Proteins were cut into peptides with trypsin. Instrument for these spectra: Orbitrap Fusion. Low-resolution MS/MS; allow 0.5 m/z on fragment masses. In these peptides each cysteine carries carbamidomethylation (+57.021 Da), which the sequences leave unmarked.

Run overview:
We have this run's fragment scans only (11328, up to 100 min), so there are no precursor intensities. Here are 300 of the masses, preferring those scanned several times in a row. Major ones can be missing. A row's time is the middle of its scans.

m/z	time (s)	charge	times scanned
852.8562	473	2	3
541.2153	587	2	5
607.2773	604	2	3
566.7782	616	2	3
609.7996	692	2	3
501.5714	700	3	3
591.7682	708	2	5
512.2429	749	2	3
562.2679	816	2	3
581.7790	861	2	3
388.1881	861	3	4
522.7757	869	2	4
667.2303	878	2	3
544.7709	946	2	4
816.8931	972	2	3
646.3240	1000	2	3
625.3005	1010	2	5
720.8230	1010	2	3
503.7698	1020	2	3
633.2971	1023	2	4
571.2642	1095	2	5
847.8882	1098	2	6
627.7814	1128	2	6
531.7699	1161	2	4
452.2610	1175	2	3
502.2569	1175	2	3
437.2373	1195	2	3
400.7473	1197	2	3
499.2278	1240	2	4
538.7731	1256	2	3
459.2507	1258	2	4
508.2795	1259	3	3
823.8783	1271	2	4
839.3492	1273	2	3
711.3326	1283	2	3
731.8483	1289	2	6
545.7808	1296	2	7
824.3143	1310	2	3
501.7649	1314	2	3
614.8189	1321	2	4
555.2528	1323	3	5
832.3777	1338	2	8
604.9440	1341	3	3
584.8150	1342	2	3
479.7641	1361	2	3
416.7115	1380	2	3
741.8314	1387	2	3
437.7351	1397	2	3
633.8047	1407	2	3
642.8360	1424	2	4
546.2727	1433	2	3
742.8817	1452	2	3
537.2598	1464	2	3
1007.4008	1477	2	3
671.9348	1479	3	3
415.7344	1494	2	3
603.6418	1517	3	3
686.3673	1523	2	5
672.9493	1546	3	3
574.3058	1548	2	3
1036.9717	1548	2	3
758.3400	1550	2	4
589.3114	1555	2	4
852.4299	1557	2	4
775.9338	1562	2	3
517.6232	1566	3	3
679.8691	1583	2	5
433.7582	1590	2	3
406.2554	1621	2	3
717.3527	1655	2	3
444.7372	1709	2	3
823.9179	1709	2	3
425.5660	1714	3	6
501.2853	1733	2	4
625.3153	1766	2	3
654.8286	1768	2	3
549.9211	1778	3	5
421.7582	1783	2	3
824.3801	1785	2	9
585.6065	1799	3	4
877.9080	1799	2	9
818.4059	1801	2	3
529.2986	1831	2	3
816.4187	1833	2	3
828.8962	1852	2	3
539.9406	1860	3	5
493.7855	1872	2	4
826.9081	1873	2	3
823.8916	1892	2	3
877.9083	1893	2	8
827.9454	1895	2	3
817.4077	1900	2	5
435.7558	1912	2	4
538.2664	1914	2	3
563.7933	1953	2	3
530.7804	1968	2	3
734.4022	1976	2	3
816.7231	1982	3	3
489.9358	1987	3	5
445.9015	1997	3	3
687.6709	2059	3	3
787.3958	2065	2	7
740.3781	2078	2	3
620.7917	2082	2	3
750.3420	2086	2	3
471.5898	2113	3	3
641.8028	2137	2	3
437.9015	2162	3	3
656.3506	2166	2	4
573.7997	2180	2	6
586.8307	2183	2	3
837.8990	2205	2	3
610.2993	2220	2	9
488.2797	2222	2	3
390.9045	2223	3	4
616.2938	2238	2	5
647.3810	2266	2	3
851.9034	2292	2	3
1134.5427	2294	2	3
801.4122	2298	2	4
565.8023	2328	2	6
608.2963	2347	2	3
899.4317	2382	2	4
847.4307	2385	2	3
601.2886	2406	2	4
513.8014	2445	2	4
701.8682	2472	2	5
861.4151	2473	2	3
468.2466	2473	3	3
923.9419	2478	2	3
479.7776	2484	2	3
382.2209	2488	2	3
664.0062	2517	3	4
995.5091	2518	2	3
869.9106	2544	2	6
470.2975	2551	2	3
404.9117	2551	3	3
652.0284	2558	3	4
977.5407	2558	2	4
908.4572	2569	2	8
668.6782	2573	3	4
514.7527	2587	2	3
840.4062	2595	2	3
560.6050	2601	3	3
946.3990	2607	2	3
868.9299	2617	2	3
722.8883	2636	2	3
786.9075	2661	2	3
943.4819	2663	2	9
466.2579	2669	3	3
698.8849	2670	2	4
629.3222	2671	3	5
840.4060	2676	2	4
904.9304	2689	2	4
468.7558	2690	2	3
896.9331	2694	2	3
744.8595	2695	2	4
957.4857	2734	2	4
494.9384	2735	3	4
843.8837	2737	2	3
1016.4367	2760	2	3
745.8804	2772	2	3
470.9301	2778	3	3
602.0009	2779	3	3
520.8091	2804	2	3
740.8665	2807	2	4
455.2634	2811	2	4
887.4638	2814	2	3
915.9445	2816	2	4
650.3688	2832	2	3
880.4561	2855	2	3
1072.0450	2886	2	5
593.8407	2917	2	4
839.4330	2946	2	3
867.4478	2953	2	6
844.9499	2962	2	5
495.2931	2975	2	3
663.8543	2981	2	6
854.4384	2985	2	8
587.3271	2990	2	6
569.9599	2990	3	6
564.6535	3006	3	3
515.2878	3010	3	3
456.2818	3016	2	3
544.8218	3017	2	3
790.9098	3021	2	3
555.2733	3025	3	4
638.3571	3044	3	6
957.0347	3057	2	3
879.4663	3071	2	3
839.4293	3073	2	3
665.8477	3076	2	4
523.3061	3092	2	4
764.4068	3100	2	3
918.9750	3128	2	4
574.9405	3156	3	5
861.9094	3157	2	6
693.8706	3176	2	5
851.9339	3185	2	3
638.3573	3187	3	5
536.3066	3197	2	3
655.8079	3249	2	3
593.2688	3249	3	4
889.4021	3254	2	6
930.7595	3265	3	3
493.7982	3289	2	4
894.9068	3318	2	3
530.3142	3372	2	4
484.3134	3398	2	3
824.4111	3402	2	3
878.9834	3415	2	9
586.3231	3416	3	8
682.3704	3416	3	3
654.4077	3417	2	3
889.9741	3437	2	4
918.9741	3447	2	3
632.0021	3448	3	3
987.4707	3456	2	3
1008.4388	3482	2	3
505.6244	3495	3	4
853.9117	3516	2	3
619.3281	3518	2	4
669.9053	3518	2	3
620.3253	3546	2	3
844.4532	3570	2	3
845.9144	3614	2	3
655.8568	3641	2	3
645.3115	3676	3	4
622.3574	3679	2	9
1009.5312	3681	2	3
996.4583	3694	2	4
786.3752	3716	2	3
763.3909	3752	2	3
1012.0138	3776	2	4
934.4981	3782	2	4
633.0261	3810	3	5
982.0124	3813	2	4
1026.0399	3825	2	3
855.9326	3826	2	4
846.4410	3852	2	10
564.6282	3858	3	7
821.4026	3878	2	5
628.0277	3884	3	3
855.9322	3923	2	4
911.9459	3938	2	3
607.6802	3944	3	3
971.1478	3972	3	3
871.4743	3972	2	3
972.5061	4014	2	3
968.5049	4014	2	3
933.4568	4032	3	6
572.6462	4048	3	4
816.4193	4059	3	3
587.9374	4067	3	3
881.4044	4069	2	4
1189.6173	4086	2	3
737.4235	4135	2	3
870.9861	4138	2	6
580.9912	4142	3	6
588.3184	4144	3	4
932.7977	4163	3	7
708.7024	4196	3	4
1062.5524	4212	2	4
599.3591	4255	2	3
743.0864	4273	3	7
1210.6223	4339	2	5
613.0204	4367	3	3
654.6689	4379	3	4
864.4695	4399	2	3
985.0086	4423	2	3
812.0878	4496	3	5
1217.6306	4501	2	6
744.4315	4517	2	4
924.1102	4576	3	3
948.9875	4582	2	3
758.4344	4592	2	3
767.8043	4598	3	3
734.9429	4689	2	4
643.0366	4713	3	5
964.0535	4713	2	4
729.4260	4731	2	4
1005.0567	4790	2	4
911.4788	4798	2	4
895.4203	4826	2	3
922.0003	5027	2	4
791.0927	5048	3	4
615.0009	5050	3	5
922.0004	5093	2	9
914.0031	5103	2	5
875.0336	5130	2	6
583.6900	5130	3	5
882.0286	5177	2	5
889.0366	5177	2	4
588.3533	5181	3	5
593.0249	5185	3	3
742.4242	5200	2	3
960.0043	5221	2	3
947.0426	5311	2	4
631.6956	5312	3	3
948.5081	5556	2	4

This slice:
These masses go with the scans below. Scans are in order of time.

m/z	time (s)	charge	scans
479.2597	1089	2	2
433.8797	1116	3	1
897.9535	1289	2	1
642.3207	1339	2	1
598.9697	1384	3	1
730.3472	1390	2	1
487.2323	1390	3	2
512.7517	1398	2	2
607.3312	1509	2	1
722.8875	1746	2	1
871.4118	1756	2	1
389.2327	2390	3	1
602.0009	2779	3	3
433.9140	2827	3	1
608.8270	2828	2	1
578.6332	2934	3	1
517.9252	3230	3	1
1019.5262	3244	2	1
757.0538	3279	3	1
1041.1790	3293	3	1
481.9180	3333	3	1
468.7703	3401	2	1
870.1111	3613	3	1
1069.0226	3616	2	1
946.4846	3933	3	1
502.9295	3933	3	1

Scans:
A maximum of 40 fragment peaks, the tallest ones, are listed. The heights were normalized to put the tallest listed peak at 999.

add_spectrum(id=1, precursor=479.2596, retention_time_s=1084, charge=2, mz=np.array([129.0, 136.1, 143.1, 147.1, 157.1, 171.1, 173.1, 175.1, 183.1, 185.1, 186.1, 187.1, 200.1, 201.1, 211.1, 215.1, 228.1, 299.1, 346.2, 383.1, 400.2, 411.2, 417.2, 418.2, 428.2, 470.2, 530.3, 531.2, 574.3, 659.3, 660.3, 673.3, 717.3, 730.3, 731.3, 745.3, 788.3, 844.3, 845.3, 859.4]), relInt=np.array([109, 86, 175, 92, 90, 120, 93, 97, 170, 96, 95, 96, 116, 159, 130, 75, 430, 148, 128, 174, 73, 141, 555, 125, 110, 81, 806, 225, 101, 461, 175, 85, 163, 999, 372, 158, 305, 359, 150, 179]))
Marked peaks:
* 175.1 = y_1
* 346.2 = y_3
* 417.2 = y_4
* 530.3 = y_5
* 659.3 = y_6
* 730.3 = y_7
* 844.3 = y_8
* 228.1 = b_2
* 299.1 = b_3
* 428.2 = b_4
* 157.1 = y_1-H2O
* 215.1 = y_2-NH3
* 211.1 = b_2-NH3
* 411.2 = b_4-NH3
* 200.1 = a_2
* 470.2 = precursor-H2O 2+
* 418.2 = y_4 iso1
* 531.2 = y_5 iso1
* 660.3 = y_6 iso1
* 731.3 = y_7 iso1
* 845.3 = y_8 iso1
Sequence: LNAEIANGR
Est. probability: 0.50
Runners-up: LNAELANGR (confidence 0.50)
Leucine and isoleucine cannot be told apart here.

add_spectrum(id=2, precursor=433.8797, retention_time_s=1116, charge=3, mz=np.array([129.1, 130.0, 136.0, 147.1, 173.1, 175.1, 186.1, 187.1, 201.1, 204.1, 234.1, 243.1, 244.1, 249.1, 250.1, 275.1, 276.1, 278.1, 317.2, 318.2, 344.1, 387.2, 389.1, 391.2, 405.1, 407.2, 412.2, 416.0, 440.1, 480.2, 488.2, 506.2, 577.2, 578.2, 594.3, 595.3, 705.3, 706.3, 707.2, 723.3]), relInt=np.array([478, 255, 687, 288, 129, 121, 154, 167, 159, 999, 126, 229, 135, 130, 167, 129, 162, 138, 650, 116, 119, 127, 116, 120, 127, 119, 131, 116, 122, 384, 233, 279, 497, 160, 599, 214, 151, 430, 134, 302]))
Marked peaks:
* 147.1 = y_1
* 204.1 = y_2
* 317.2 = y_3
* 480.2 = y_4
* 594.3 = y_5
* 723.3 = y_6
* 276.1 = b_2
* 405.1 = b_3
* 506.2 = b_4
* 706.3 = b_6
* 129.1 = y_1-H2O
* 186.1 = y_2-H2O
* 187.1 = y_2-NH3
* 705.3 = y_6-H2O
* 488.2 = b_4-H2O
* 577.2 = b_5 or b_10 2+
* 136.0 = imm Y
* 595.3 = y_5 iso1
* 707.2 = b_6 iso1
Sequence: M(ox)KETAENYLGK
Est. probability: 0.99

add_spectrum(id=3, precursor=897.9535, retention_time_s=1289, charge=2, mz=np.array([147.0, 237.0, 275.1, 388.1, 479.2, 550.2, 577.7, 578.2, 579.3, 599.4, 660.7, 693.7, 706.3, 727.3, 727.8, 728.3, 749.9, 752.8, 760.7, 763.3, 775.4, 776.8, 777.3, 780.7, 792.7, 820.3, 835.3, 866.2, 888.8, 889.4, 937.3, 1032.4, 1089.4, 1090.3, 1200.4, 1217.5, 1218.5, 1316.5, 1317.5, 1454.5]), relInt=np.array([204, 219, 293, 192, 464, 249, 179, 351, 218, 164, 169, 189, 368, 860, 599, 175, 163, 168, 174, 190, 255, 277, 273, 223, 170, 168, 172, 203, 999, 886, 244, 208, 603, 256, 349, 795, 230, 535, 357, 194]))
Marked peaks:
* 147.0 = y_1
* 275.1 = y_3
* 388.1 = y_4
* 1032.4 = y_10
* 1089.4 = y_11
* 1217.5 = y_12
* 1316.5 = y_13
* 727.3 = y_14 2+
* 776.8 = y_15 2+
* 479.2 = b_4
* 578.2 = b_5
* 706.3 = b_6
* 763.3 = b_7
* 820.3 = b_8
* 760.7 = b_14 2+
* 550.2 = a_5
* 888.8 = precursor-H2O 2+
* 1090.3 = y_11 iso1
* 1218.5 = y_12 iso1
* 1317.5 = y_13 iso1
Sequence: ELVHVQGGQCGNQIGAK
Est. probability: 0.99

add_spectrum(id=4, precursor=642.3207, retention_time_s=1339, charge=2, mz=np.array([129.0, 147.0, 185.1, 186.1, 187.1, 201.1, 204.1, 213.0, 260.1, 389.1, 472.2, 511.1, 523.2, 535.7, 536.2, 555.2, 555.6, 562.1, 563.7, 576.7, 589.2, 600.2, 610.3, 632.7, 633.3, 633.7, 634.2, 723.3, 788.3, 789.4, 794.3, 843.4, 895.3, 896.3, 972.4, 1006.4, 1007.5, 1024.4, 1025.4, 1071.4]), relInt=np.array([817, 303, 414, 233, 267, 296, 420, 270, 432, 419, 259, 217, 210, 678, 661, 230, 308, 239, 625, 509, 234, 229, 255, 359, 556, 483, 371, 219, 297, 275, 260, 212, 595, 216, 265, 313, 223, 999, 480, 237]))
Against scan 2, the neutral mass is about 15.99 Da lighter. Shared peaks include that scan's y_1, y_2 and y_6. Shifted by that mass: that scan's b_2 to 260.1, b_3 to 389.1.
Marked peaks:
* 147.0 = y_1
* 204.1 = y_2
* 723.3 = y_6
* 794.3 = y_7
* 895.3 = y_8
* 1024.4 = y_9
* 576.7 = y_10 2+
* 260.1 = b_2
* 389.1 = b_3
* 129.0 = y_1-H2O
* 187.1 = y_2-NH3
* 472.2 = b_4-H2O
* 633.3 = precursor-H2O 2+
* 896.3 = y_8 iso1
* 1025.4 = y_9 iso1
Sequence: MKETAENYLGK
Est. probability: 0.99

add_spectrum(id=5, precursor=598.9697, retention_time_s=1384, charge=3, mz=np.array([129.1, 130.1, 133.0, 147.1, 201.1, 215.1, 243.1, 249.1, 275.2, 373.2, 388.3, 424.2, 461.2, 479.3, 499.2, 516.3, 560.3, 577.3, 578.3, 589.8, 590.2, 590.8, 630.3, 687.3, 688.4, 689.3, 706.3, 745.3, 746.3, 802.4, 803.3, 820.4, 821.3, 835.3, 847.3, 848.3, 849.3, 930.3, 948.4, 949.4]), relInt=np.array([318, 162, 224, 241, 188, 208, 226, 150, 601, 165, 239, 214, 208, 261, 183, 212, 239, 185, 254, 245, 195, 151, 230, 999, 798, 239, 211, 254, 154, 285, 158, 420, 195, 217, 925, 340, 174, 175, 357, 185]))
Same neutral mass as scan 3, in a different charge state, but 2 min later. Recurring here: that scan's b_4, b_5, b_6, b_8, y_1, y_3 and y_4.
Marked peaks:
* 147.1 = y_1
* 275.2 = y_3
* 388.3 = y_4
* 516.3 = y_5
* 630.3 = y_6
* 687.3 = y_7
* 847.3 = y_8
* 424.2 = y_8 2+
* 243.1 = b_2
* 479.3 = b_4
* 578.3 = b_5
* 706.3 = b_6
* 820.4 = b_8
* 948.4 = b_9
* 129.1 = y_1-H2O
* 201.1 = y_2-NH3
* 499.2 = y_5-NH3
* 461.2 = b_4-H2O
* 560.3 = b_5-H2O
* 745.3 = b_7-H2O
* 802.4 = b_8-H2O
* 215.1 = a_2
* 746.3 = b_7-H2O iso1
* 803.3 = b_8-H2O iso1
* 821.3 = b_8 iso1
* 848.3 = y_8 iso1
* 949.4 = b_9 iso1
Sequence: ELVHVQGGQCGNQIGAK
Est. probability: 0.99

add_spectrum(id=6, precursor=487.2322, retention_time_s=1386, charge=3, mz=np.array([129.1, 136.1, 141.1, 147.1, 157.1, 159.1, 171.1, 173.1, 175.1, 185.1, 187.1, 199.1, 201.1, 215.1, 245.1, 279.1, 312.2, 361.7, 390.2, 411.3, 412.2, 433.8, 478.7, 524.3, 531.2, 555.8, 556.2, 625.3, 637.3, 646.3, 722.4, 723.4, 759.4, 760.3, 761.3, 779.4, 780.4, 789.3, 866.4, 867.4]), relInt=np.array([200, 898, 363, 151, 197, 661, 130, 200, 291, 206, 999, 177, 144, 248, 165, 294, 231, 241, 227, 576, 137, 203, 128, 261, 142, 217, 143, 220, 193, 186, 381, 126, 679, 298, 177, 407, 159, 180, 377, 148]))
Marked peaks:
* 175.1 = y_1
* 312.2 = y_2
* 411.3 = y_3
* 524.3 = y_4
* 625.3 = y_5
* 722.4 = y_6
* 361.7 = y_6 2+
* 779.4 = y_7
* 390.2 = y_7 2+
* 866.4 = y_8
* 433.8 = y_8 2+
* 555.8 = y_10 2+
* 637.3 = y_11 2+
* 187.1 = b_2
* 159.1 = a_2
* 136.1 = imm Y
* 412.2 = y_3 iso1
* 723.4 = y_6 iso1
* 780.4 = y_7 iso1
* 867.4 = y_8 iso1
Sequence: GEYDESGPTIVHR
Est. probability: 0.99

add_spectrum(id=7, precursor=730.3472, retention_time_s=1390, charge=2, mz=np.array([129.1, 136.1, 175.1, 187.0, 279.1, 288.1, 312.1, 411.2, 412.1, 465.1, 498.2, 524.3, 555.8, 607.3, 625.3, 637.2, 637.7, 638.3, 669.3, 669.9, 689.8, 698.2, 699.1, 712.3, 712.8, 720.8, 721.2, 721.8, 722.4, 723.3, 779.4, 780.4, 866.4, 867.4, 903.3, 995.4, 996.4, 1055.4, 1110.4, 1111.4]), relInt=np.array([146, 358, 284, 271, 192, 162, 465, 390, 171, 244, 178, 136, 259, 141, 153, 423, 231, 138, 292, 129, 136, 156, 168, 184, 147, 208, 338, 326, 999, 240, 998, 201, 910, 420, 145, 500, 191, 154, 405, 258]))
The same neutral mass as scan 6, in a different charge state and at about the same time. Shared peaks include scan 6's y_3, y_4, y_5, y_6, y_7, y_8, y_10 2+ and y_11 2+.
Marked peaks:
* 175.1 = y_1
* 312.1 = y_2
* 411.2 = y_3
* 524.3 = y_4
* 625.3 = y_5
* 722.4 = y_6
* 779.4 = y_7
* 866.4 = y_8
* 995.4 = y_9
* 498.2 = y_9 2+
* 1110.4 = y_10
* 555.8 = y_10 2+
* 637.2 = y_11 2+
* 187.0 = b_2
* 465.1 = b_4
* 607.3 = y_5-H2O
* 721.2 = precursor-H2O 2+
* 136.1 = imm Y
* 723.3 = y_6 iso1
* 780.4 = y_7 iso1
* 867.4 = y_8 iso1
* 996.4 = y_9 iso1
* 1111.4 = y_10 iso1
Sequence: GEYDESGPTIVHR
Est. probability: 0.99

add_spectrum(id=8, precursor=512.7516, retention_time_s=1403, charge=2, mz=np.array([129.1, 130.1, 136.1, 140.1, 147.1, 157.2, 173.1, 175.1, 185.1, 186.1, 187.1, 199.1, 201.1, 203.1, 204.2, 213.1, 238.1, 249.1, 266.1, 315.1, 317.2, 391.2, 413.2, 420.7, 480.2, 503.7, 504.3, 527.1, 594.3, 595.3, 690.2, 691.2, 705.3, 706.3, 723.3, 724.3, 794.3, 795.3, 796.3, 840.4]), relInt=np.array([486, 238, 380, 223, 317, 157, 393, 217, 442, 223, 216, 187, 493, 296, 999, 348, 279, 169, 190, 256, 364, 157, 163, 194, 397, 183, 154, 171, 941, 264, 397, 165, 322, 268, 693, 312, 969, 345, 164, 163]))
Compared with scan 4, the neutral mass is about 259.14 Da lighter. Recurring here: scan 4's y_1, y_2, y_6 and y_7.
Marked peaks:
* 147.1 = y_1
* 204.2 = y_2
* 317.2 = y_3
* 480.2 = y_4
* 594.3 = y_5
* 723.3 = y_6
* 794.3 = y_7
* 129.1 = y_1-H2O
* 213.1 = b_2-H2O
* 413.2 = b_4-H2O
* 527.1 = b_5-H2O
* 690.2 = b_6-H2O
* 203.1 = a_2
* 503.7 = precursor-H2O 2+
* 136.1 = imm Y
* 595.3 = y_5 iso1
* 724.3 = y_6 iso1
* 795.3 = y_7 iso1
Sequence: ETAENYLGK
Est. probability: 0.99

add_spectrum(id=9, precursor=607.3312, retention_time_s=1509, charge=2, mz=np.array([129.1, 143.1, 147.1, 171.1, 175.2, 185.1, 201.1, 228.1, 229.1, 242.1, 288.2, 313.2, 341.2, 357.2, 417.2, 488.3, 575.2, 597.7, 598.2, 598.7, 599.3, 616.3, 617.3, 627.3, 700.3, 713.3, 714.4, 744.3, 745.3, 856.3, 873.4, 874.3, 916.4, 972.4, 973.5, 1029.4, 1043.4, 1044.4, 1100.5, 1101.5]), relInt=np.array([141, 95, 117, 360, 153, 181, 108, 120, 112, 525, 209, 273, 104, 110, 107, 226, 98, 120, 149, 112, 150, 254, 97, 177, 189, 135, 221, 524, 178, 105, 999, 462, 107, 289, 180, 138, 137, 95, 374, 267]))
Marked peaks:
* 175.2 = y_1
* 288.2 = y_2
* 417.2 = y_3
* 488.3 = y_4
* 616.3 = y_5
* 744.3 = y_6
* 873.4 = y_7
* 972.4 = y_8
* 1043.4 = y_9
* 1100.5 = y_10
* 171.1 = b_2
* 242.1 = b_3
* 341.2 = b_4
* 143.1 = a_2
* 313.2 = a_4
* 617.3 = y_5 iso1
* 745.3 = y_6 iso1
* 874.3 = y_7 iso1
* 973.5 = y_8 iso1
* 1044.4 = y_9 iso1
* 1101.5 = y_10 iso1
Sequence: IGAVEQQAELR
Est. probability: 0.99

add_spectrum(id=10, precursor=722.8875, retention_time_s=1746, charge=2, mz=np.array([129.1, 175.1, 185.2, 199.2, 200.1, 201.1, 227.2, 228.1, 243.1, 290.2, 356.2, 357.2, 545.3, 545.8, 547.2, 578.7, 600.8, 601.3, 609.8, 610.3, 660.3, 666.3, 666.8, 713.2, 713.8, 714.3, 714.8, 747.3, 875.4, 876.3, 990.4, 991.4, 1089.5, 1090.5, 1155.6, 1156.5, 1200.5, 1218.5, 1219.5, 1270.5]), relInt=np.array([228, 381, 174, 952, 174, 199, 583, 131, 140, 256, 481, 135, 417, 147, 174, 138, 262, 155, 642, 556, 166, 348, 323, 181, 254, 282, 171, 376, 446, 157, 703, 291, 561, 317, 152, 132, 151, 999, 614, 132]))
Marked peaks:
* 175.1 = y_1
* 290.2 = y_2
* 547.2 = y_4
* 660.3 = y_5
* 747.3 = y_6
* 875.4 = y_7
* 990.4 = y_8
* 1089.5 = y_9
* 545.3 = y_9 2+
* 1218.5 = y_10
* 609.8 = y_10 2+
* 666.3 = y_11 2+
* 227.2 = b_2
* 356.2 = b_3
* 1155.6 = b_10
* 1270.5 = b_11
* 1200.5 = y_10-H2O
* 600.8 = y_10-H2O 2+
* 199.2 = a_2
* 713.8 = precursor-H2O 2+
* 357.2 = b_3 iso1
* 876.3 = y_7 iso1
* 991.4 = y_8 iso1
* 1090.5 = y_9 iso1
* 1156.5 = b_10 iso1
* 1219.5 = y_10 iso1
Sequence: IIEVDQSLKEDR
Est. probability: 0.99

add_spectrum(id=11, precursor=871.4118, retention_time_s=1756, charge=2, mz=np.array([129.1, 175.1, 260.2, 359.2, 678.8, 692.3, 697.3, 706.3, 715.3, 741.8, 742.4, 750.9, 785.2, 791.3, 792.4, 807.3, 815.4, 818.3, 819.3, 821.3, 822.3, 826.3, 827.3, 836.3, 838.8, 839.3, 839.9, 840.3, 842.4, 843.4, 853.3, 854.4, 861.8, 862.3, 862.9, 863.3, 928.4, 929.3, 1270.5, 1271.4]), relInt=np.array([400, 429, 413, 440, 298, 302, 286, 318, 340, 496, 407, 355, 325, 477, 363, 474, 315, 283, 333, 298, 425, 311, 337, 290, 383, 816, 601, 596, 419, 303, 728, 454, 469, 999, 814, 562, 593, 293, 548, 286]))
Marked peaks:
* 175.1 = y_1
* 791.3 = y_6
* 928.4 = y_7
* 1270.5 = y_11
* 692.3 = y_12 2+
* 741.8 = y_13 2+
* 260.2 = b_2
* 359.2 = b_3
* 715.3 = b_7
* 697.3 = b_7-H2O
* 862.3 = precursor-H2O 2+
* 929.3 = y_7 iso1
* 1271.4 = y_11 iso1
Sequence: VCVLGDAVHCEQAQR
Est. probability: 0.99

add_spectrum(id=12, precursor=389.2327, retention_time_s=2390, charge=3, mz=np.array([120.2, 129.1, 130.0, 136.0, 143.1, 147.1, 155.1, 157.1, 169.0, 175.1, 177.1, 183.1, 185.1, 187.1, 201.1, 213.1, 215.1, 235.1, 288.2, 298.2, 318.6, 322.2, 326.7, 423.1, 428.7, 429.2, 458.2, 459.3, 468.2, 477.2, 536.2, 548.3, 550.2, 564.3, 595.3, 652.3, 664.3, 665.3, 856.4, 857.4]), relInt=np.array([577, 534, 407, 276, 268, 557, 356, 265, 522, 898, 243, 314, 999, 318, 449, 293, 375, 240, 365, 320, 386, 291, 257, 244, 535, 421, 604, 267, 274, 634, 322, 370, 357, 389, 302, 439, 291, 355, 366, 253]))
Marked peaks:
* 175.1 = y_1
* 288.2 = y_2
* 458.2 = y_4
* 595.3 = y_5
* 298.2 = y_5 2+
* 652.3 = y_6
* 326.7 = y_6 2+
* 856.4 = y_8
* 428.7 = y_8 2+
* 477.2 = y_9 2+
* 213.1 = b_2
* 157.1 = y_1-H2O
* 185.1 = a_2
* 120.2 = imm F
* 857.4 = y_8 iso1
Sequence: VIPGFGHAVLR
Est. probability: 0.99

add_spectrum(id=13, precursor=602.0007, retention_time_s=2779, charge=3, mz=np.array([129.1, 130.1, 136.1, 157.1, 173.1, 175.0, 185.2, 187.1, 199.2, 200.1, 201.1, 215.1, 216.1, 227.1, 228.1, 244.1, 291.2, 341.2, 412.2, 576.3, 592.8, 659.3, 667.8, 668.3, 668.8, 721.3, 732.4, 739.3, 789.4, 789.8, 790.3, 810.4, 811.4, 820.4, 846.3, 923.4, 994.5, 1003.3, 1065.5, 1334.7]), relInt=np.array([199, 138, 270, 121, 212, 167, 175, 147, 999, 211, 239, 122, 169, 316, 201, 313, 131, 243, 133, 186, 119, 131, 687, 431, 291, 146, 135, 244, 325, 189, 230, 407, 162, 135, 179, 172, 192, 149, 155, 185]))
Marked peaks:
* 923.4 = y_8
* 1334.7 = y_13
* 667.8 = y_13 2+
* 732.4 = y_14 2+
* 789.4 = y_15 2+
* 846.3 = y_16 2+
* 227.1 = b_2
* 341.2 = b_3
* 668.3 = b_6
* 129.1 = y_1-H2O
* 820.4 = b_16-H2O 2+
* 199.2 = a_2
* 659.3 = y_13-NH3 2+ or y_13-H2O 2+
* 721.3 = b_7-H2O or y_6-H2O
* 739.3 = y_6 or b_7
* 810.4 = y_7 or b_8
* 994.5 = y_9 or b_10
* 1065.5 = y_10 or b_11
Sequence: IINEPTAAALAFGMEKK
Est. probability: 0.90

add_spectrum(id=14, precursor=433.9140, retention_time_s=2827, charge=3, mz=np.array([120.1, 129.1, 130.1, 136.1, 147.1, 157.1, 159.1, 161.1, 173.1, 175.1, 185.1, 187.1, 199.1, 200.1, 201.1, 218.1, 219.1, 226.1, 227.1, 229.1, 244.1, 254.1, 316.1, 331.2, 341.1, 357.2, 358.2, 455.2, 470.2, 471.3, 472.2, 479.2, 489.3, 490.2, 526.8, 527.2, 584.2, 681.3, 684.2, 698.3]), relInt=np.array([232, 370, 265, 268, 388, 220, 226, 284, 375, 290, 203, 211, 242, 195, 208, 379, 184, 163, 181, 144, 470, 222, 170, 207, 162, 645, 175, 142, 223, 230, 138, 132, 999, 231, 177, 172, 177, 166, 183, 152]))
Marked peaks:
* 147.1 = y_1
* 218.1 = y_2
* 331.2 = y_3
* 489.3 = y_5
* 244.1 = b_2
* 357.2 = b_3
* 470.2 = b_4
* 584.2 = b_5
* 698.3 = b_6
* 129.1 = y_1-H2O
* 201.1 = y_2-NH3
* 471.3 = y_5-H2O
* 358.2 = b_3 iso1
* 490.2 = y_5 iso1
Sequence: NELINNLGTIAK
Est. probability: 0.99

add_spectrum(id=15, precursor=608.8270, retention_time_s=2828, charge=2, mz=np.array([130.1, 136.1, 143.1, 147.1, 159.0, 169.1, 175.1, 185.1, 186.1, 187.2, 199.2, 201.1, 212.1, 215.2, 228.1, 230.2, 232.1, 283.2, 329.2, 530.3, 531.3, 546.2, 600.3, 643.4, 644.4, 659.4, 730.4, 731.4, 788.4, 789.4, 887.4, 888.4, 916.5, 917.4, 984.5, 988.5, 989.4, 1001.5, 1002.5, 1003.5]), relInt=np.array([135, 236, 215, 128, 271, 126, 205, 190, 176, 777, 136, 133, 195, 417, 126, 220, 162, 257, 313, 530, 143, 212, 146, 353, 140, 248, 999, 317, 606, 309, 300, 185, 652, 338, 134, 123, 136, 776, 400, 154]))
Marked peaks:
* 175.1 = y_1
* 232.1 = y_2
* 530.3 = y_5
* 643.4 = y_6
* 730.4 = y_7
* 916.5 = y_8
* 143.1 = b_2
* 230.2 = b_3
* 215.2 = y_2-NH3
* 212.1 = b_3-H2O
* 283.2 = b_4-H2O
* 546.2 = a_6
* 659.4 = a_7
* 159.0 = imm W
* 531.3 = y_5 iso1
* 644.4 = y_6 iso1
* 731.4 = y_7 iso1
* 917.4 = y_8 iso1
Sequence: AASAWSLGQIGR
Est. probability: 0.99

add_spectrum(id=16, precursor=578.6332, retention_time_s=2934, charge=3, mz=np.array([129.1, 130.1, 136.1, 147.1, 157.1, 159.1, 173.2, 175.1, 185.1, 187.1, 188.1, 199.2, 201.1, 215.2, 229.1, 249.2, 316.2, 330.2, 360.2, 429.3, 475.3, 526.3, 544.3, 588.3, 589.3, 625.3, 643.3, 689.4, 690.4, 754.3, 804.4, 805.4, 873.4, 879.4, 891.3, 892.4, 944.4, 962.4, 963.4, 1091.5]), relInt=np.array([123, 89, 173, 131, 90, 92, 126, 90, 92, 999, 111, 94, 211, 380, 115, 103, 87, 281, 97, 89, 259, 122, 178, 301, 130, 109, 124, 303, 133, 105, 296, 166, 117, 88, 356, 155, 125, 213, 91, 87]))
Marked peaks:
* 147.1 = y_1
* 360.2 = y_3
* 475.3 = y_4
* 588.3 = y_5
* 689.4 = y_6
* 804.4 = y_7
* 891.3 = y_8
* 962.4 = y_9
* 1091.5 = y_10
* 215.2 = b_2
* 316.2 = b_3
* 429.3 = b_4
* 544.3 = b_5
* 643.3 = b_6
* 129.1 = y_1-H2O
* 229.1 = y_2-NH3
* 873.4 = y_8-H2O
* 944.4 = y_9-H2O
* 526.3 = b_5-H2O
* 625.3 = b_6-H2O
* 754.3 = b_7-H2O
* 187.1 = a_2
* 589.3 = y_5 iso1
* 690.4 = y_6 iso1
* 805.4 = y_7 iso1
* 892.4 = y_8 iso1
* 963.4 = y_9 iso1
Sequence: TITLDVEASDTIDNVK
Est. probability: 0.99

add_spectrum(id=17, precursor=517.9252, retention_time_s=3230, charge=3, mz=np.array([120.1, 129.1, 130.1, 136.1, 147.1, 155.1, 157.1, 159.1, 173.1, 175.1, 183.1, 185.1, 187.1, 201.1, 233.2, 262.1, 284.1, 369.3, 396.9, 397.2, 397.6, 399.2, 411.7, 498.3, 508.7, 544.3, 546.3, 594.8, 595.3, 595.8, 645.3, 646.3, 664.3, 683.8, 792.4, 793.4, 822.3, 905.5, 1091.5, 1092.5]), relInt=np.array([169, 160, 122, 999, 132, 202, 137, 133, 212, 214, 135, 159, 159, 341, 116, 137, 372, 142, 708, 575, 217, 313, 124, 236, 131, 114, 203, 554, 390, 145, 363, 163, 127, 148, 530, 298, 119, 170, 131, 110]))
Marked peaks:
* 175.1 = y_1
* 262.1 = y_2
* 399.2 = y_3
* 498.3 = y_4
* 645.3 = y_5
* 792.4 = y_6
* 396.9 = y_6 2+
* 905.5 = y_7
* 1091.5 = y_9
* 546.3 = y_9 2+
* 594.8 = y_10 2+
* 201.1 = b_2
* 157.1 = y_1-H2O
* 508.7 = y_8-H2O 2+
* 183.1 = b_2-H2O
* 173.1 = a_2
* 120.1 = imm F
* 136.1 = imm Y
* 646.3 = y_5 iso1
* 793.4 = y_6 iso1
* 1092.5 = y_9 iso1
Sequence: EAYPGEIFFVHSR
Est. probability: 0.99

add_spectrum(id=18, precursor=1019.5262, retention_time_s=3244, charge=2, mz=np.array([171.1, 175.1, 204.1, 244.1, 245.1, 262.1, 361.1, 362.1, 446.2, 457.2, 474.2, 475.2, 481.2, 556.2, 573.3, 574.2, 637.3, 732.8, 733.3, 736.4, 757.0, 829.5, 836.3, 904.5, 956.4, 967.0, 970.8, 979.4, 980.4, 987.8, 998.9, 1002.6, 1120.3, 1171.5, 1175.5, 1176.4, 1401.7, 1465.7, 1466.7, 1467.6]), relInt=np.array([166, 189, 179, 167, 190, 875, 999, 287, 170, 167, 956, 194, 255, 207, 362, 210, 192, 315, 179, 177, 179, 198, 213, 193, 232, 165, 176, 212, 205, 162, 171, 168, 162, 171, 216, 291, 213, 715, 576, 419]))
Marked peaks:
* 204.1 = y_2
* 481.2 = y_4
* 637.3 = y_6
* 736.4 = y_7
* 979.4 = y_10
* 1465.7 = y_14
* 733.3 = y_14 2+
* 262.1 = b_2
* 361.1 = b_3
* 474.2 = b_4
* 573.3 = b_5
* 1401.7 = b_13
* 904.5 = y_9-H2O
* 244.1 = b_2-H2O
* 245.1 = b_2-NH3
* 457.2 = b_4-NH3
* 556.2 = b_5-NH3
* 446.2 = a_4
* 362.1 = b_3 iso1
* 475.2 = b_4 iso1
* 1466.7 = y_14 iso1
Sequence: NM(ox)VIVPEM(ox)IGSVVGVYNGK
Est. probability: 0.99

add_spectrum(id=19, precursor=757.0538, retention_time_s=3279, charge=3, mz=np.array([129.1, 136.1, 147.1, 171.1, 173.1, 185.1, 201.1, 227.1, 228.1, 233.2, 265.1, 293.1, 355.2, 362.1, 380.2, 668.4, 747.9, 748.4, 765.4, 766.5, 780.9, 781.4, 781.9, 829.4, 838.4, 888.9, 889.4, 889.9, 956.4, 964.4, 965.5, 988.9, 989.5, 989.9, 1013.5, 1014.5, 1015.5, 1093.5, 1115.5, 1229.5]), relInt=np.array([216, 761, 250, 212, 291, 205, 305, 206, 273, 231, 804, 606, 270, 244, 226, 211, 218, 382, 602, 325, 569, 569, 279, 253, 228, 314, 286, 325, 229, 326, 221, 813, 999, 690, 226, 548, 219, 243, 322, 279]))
Marked peaks: none made
Sequence: none found

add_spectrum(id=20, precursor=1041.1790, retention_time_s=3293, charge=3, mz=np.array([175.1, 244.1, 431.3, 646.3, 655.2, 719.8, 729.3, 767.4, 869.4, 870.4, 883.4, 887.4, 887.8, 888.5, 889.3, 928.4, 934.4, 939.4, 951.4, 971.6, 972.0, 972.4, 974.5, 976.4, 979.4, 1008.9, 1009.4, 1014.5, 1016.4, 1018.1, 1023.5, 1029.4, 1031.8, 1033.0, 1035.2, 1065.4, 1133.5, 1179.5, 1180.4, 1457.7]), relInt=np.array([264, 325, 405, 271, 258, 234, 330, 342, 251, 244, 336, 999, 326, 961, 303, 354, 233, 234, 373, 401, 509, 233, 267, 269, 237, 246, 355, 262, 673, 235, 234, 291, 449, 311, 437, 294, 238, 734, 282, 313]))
Marked peaks: none made
Sequence: unknown

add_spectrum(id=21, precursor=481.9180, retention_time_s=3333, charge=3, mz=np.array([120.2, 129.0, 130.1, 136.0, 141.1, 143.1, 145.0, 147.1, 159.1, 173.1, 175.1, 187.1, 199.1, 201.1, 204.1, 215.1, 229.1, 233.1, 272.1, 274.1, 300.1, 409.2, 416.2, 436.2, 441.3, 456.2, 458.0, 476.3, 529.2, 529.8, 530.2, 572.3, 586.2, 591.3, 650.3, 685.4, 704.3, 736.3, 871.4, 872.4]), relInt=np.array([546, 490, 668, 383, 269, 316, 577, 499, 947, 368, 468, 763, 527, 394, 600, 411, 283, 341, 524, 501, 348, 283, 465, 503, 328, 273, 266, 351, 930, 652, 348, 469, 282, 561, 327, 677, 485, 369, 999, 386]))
Marked peaks:
* 147.1 = y_1
* 204.1 = y_2
* 416.2 = y_4
* 572.3 = y_5
* 685.4 = y_6
* 229.1 = y_6 3+
* 871.4 = y_7
* 436.2 = y_7 2+
* 529.2 = y_8 2+
* 586.2 = y_9 2+
* 650.3 = y_10 2+
* 145.0 = b_2
* 274.1 = b_3
* 129.0 = y_1-H2O
* 476.3 = precursor-H2O 3+
* 159.1 = imm W
Sequence: SGELWWLRPDGK
Est. probability: 0.99

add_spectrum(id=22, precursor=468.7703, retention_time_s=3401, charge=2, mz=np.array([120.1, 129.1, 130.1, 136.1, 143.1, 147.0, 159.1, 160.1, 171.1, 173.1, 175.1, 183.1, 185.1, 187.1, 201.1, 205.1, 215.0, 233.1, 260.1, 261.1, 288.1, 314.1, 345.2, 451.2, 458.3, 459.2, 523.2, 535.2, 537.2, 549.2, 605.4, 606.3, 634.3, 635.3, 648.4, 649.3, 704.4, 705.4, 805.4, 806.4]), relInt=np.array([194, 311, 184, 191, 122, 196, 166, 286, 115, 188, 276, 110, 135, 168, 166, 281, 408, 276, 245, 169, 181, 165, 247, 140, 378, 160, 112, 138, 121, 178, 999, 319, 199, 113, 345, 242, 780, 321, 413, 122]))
Marked peaks:
* 175.1 = y_1
* 345.2 = y_3
* 458.3 = y_4
* 605.4 = y_5
* 704.4 = y_6
* 805.4 = y_7
* 233.1 = b_2
* 215.0 = b_2-H2O
* 314.1 = b_3-H2O
* 205.1 = a_2
* 451.2 = a_4
* 120.1 = imm F
* 459.2 = y_4 iso1
* 606.3 = y_5 iso1
* 806.4 = y_7 iso1
Sequence: MTVFLLGR
Est. probability: 0.99

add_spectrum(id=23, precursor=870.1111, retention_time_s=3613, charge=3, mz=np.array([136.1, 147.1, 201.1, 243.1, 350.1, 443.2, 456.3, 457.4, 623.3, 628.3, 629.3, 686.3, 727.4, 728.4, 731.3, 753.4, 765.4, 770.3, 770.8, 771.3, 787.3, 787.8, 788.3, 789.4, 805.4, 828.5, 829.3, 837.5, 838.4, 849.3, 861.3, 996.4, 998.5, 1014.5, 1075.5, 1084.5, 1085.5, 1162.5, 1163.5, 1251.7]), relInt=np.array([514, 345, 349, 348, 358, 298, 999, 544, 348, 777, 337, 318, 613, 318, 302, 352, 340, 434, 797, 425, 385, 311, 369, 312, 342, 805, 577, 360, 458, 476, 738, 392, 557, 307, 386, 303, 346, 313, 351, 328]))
Marked peaks:
* 147.1 = y_1
* 456.3 = y_4
* 628.3 = y_6
* 727.4 = y_7
* 828.5 = y_8
* 998.5 = y_10
* 1085.5 = y_11
* 243.1 = b_2
* 787.3 = b_8
* 1014.5 = b_10
* 805.4 = b_15 2+
* 996.4 = b_10-H2O
* 136.1 = imm Y
* 629.3 = y_6 iso1
* 728.4 = y_7 iso1
Sequence: LEGDTASIQVYEDTSGLTVGDPLVK selected as M+1
Est. probability: 0.90

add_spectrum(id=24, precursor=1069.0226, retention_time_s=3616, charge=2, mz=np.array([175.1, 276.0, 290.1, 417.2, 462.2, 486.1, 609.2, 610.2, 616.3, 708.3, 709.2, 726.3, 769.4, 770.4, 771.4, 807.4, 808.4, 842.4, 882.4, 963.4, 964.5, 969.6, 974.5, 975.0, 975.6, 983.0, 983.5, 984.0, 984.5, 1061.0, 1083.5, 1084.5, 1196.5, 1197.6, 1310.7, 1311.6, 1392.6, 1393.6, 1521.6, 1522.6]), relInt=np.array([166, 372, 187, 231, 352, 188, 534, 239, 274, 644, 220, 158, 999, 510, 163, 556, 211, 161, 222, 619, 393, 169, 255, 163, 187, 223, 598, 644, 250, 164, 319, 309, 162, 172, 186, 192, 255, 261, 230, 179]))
Marked peaks:
* 175.1 = y_1
* 290.1 = y_2
* 462.2 = y_4
* 609.2 = y_5
* 708.3 = y_6
* 807.4 = y_7
* 963.4 = y_9
* 1392.6 = y_13
* 1521.6 = y_14
* 276.0 = b_3
* 616.3 = b_6
* 486.1 = b_5-NH3
* 1061.0 = precursor-NH3 2+
* 610.2 = y_5 iso1
* 709.2 = y_6 iso1
* 808.4 = y_7 iso1
* 964.5 = y_9 iso1
* 1393.6 = y_13 iso1
* 1522.6 = y_14 iso1
Sequence: GM(ox)ALNLETDNVGVVVFGDDR
Est. probability: 0.99

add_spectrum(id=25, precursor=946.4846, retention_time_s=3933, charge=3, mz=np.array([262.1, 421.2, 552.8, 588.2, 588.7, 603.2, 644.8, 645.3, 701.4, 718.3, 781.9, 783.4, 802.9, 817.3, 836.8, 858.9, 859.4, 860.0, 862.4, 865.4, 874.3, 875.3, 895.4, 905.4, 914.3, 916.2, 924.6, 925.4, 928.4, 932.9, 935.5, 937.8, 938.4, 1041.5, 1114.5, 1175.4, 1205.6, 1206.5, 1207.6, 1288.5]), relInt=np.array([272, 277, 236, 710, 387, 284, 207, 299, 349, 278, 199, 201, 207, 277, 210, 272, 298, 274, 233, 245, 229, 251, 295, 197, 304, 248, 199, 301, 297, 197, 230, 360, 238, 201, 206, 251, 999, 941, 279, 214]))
Marked peaks:
* 865.4 = y_8
* 1205.6 = y_12
* 603.2 = y_12 2+
* 718.3 = y_14 2+
* 262.1 = b_2
* 552.8 = b_11 2+
* 1175.4 = b_12
* 588.2 = b_12 2+
* 701.4 = b_14 2+
* 905.4 = y_9-NH3
* 862.4 = a_9
* 1288.5 = b_13 or y_26 2+
* 1206.5 = y_12 iso1
Sequence: NM(ox)ITGASQADVALIMVPADGNFTTAIAK selected as M+1
Est. probability: 0.90

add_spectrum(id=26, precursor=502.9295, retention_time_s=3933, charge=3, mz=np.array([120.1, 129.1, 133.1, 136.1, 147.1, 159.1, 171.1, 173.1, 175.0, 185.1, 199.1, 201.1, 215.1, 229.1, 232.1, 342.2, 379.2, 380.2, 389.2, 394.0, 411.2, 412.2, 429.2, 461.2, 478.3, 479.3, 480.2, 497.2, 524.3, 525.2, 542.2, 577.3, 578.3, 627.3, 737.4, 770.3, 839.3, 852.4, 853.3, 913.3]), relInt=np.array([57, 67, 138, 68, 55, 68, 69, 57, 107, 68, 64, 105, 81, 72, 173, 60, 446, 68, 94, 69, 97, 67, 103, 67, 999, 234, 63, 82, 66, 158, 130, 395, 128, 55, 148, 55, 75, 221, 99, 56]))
Marked peaks:
* 175.0 = y_1
* 232.1 = y_2
* 379.2 = y_3
* 478.3 = y_4
* 577.3 = y_5
* 737.4 = y_6
* 852.4 = y_7
* 171.1 = b_2
* 342.2 = b_4
* 429.2 = b_5
* 542.2 = b_6
* 770.3 = b_8
* 461.2 = y_4-NH3
* 411.2 = b_5-H2O
* 524.3 = b_6-H2O
* 525.2 = b_6-NH3
* 215.1 = y_2-NH3 or b_5 2+
* 497.2 = precursor-H2O 3+
* 120.1 = imm F
* 380.2 = y_3 iso1
* 479.3 = y_4 iso1
* 578.3 = y_5 iso1
* 853.3 = y_7 iso1
Sequence: LGGNSLLDCVVFGR
Est. probability: 0.99

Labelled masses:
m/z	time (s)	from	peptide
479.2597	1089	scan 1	LNAEIANGR (I or L uncertain)
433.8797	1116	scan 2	M(ox)KETAENYLGK
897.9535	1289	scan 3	ELVHVQGGQCGNQIGAK
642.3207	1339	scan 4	MKETAENYLGK
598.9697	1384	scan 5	ELVHVQGGQCGNQIGAK
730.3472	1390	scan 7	GEYDESGPTIVHR
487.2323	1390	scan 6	GEYDESGPTIVHR
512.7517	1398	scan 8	ETAENYLGK
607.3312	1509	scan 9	IGAVEQQAELR
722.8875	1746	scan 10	IIEVDQSLKEDR
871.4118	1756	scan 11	VCVLGDAVHCEQAQR
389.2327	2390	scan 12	VIPGFGHAVLR
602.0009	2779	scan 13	IINEPTAAALAFGMEKK
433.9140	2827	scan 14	NELINNLGTIAK
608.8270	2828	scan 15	AASAWSLGQIGR
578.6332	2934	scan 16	TITLDVEASDTIDNVK
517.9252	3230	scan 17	EAYPGEIFFVHSR
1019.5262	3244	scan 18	NM(ox)VIVPEM(ox)IGSVVGVYNGK
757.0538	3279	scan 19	no label
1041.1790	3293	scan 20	no label
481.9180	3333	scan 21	SGELWWLRPDGK
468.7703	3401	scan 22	MTVFLLGR
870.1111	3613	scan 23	LEGDTASIQVYEDTSGLTVGDPLVK selected as M+1
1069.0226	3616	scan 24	GM(ox)ALNLETDNVGVVVFGDDR
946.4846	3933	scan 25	NM(ox)ITGASQADVALIMVPADGNFTTAIAK selected as M+1
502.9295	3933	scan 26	LGGNSLLDCVVFGR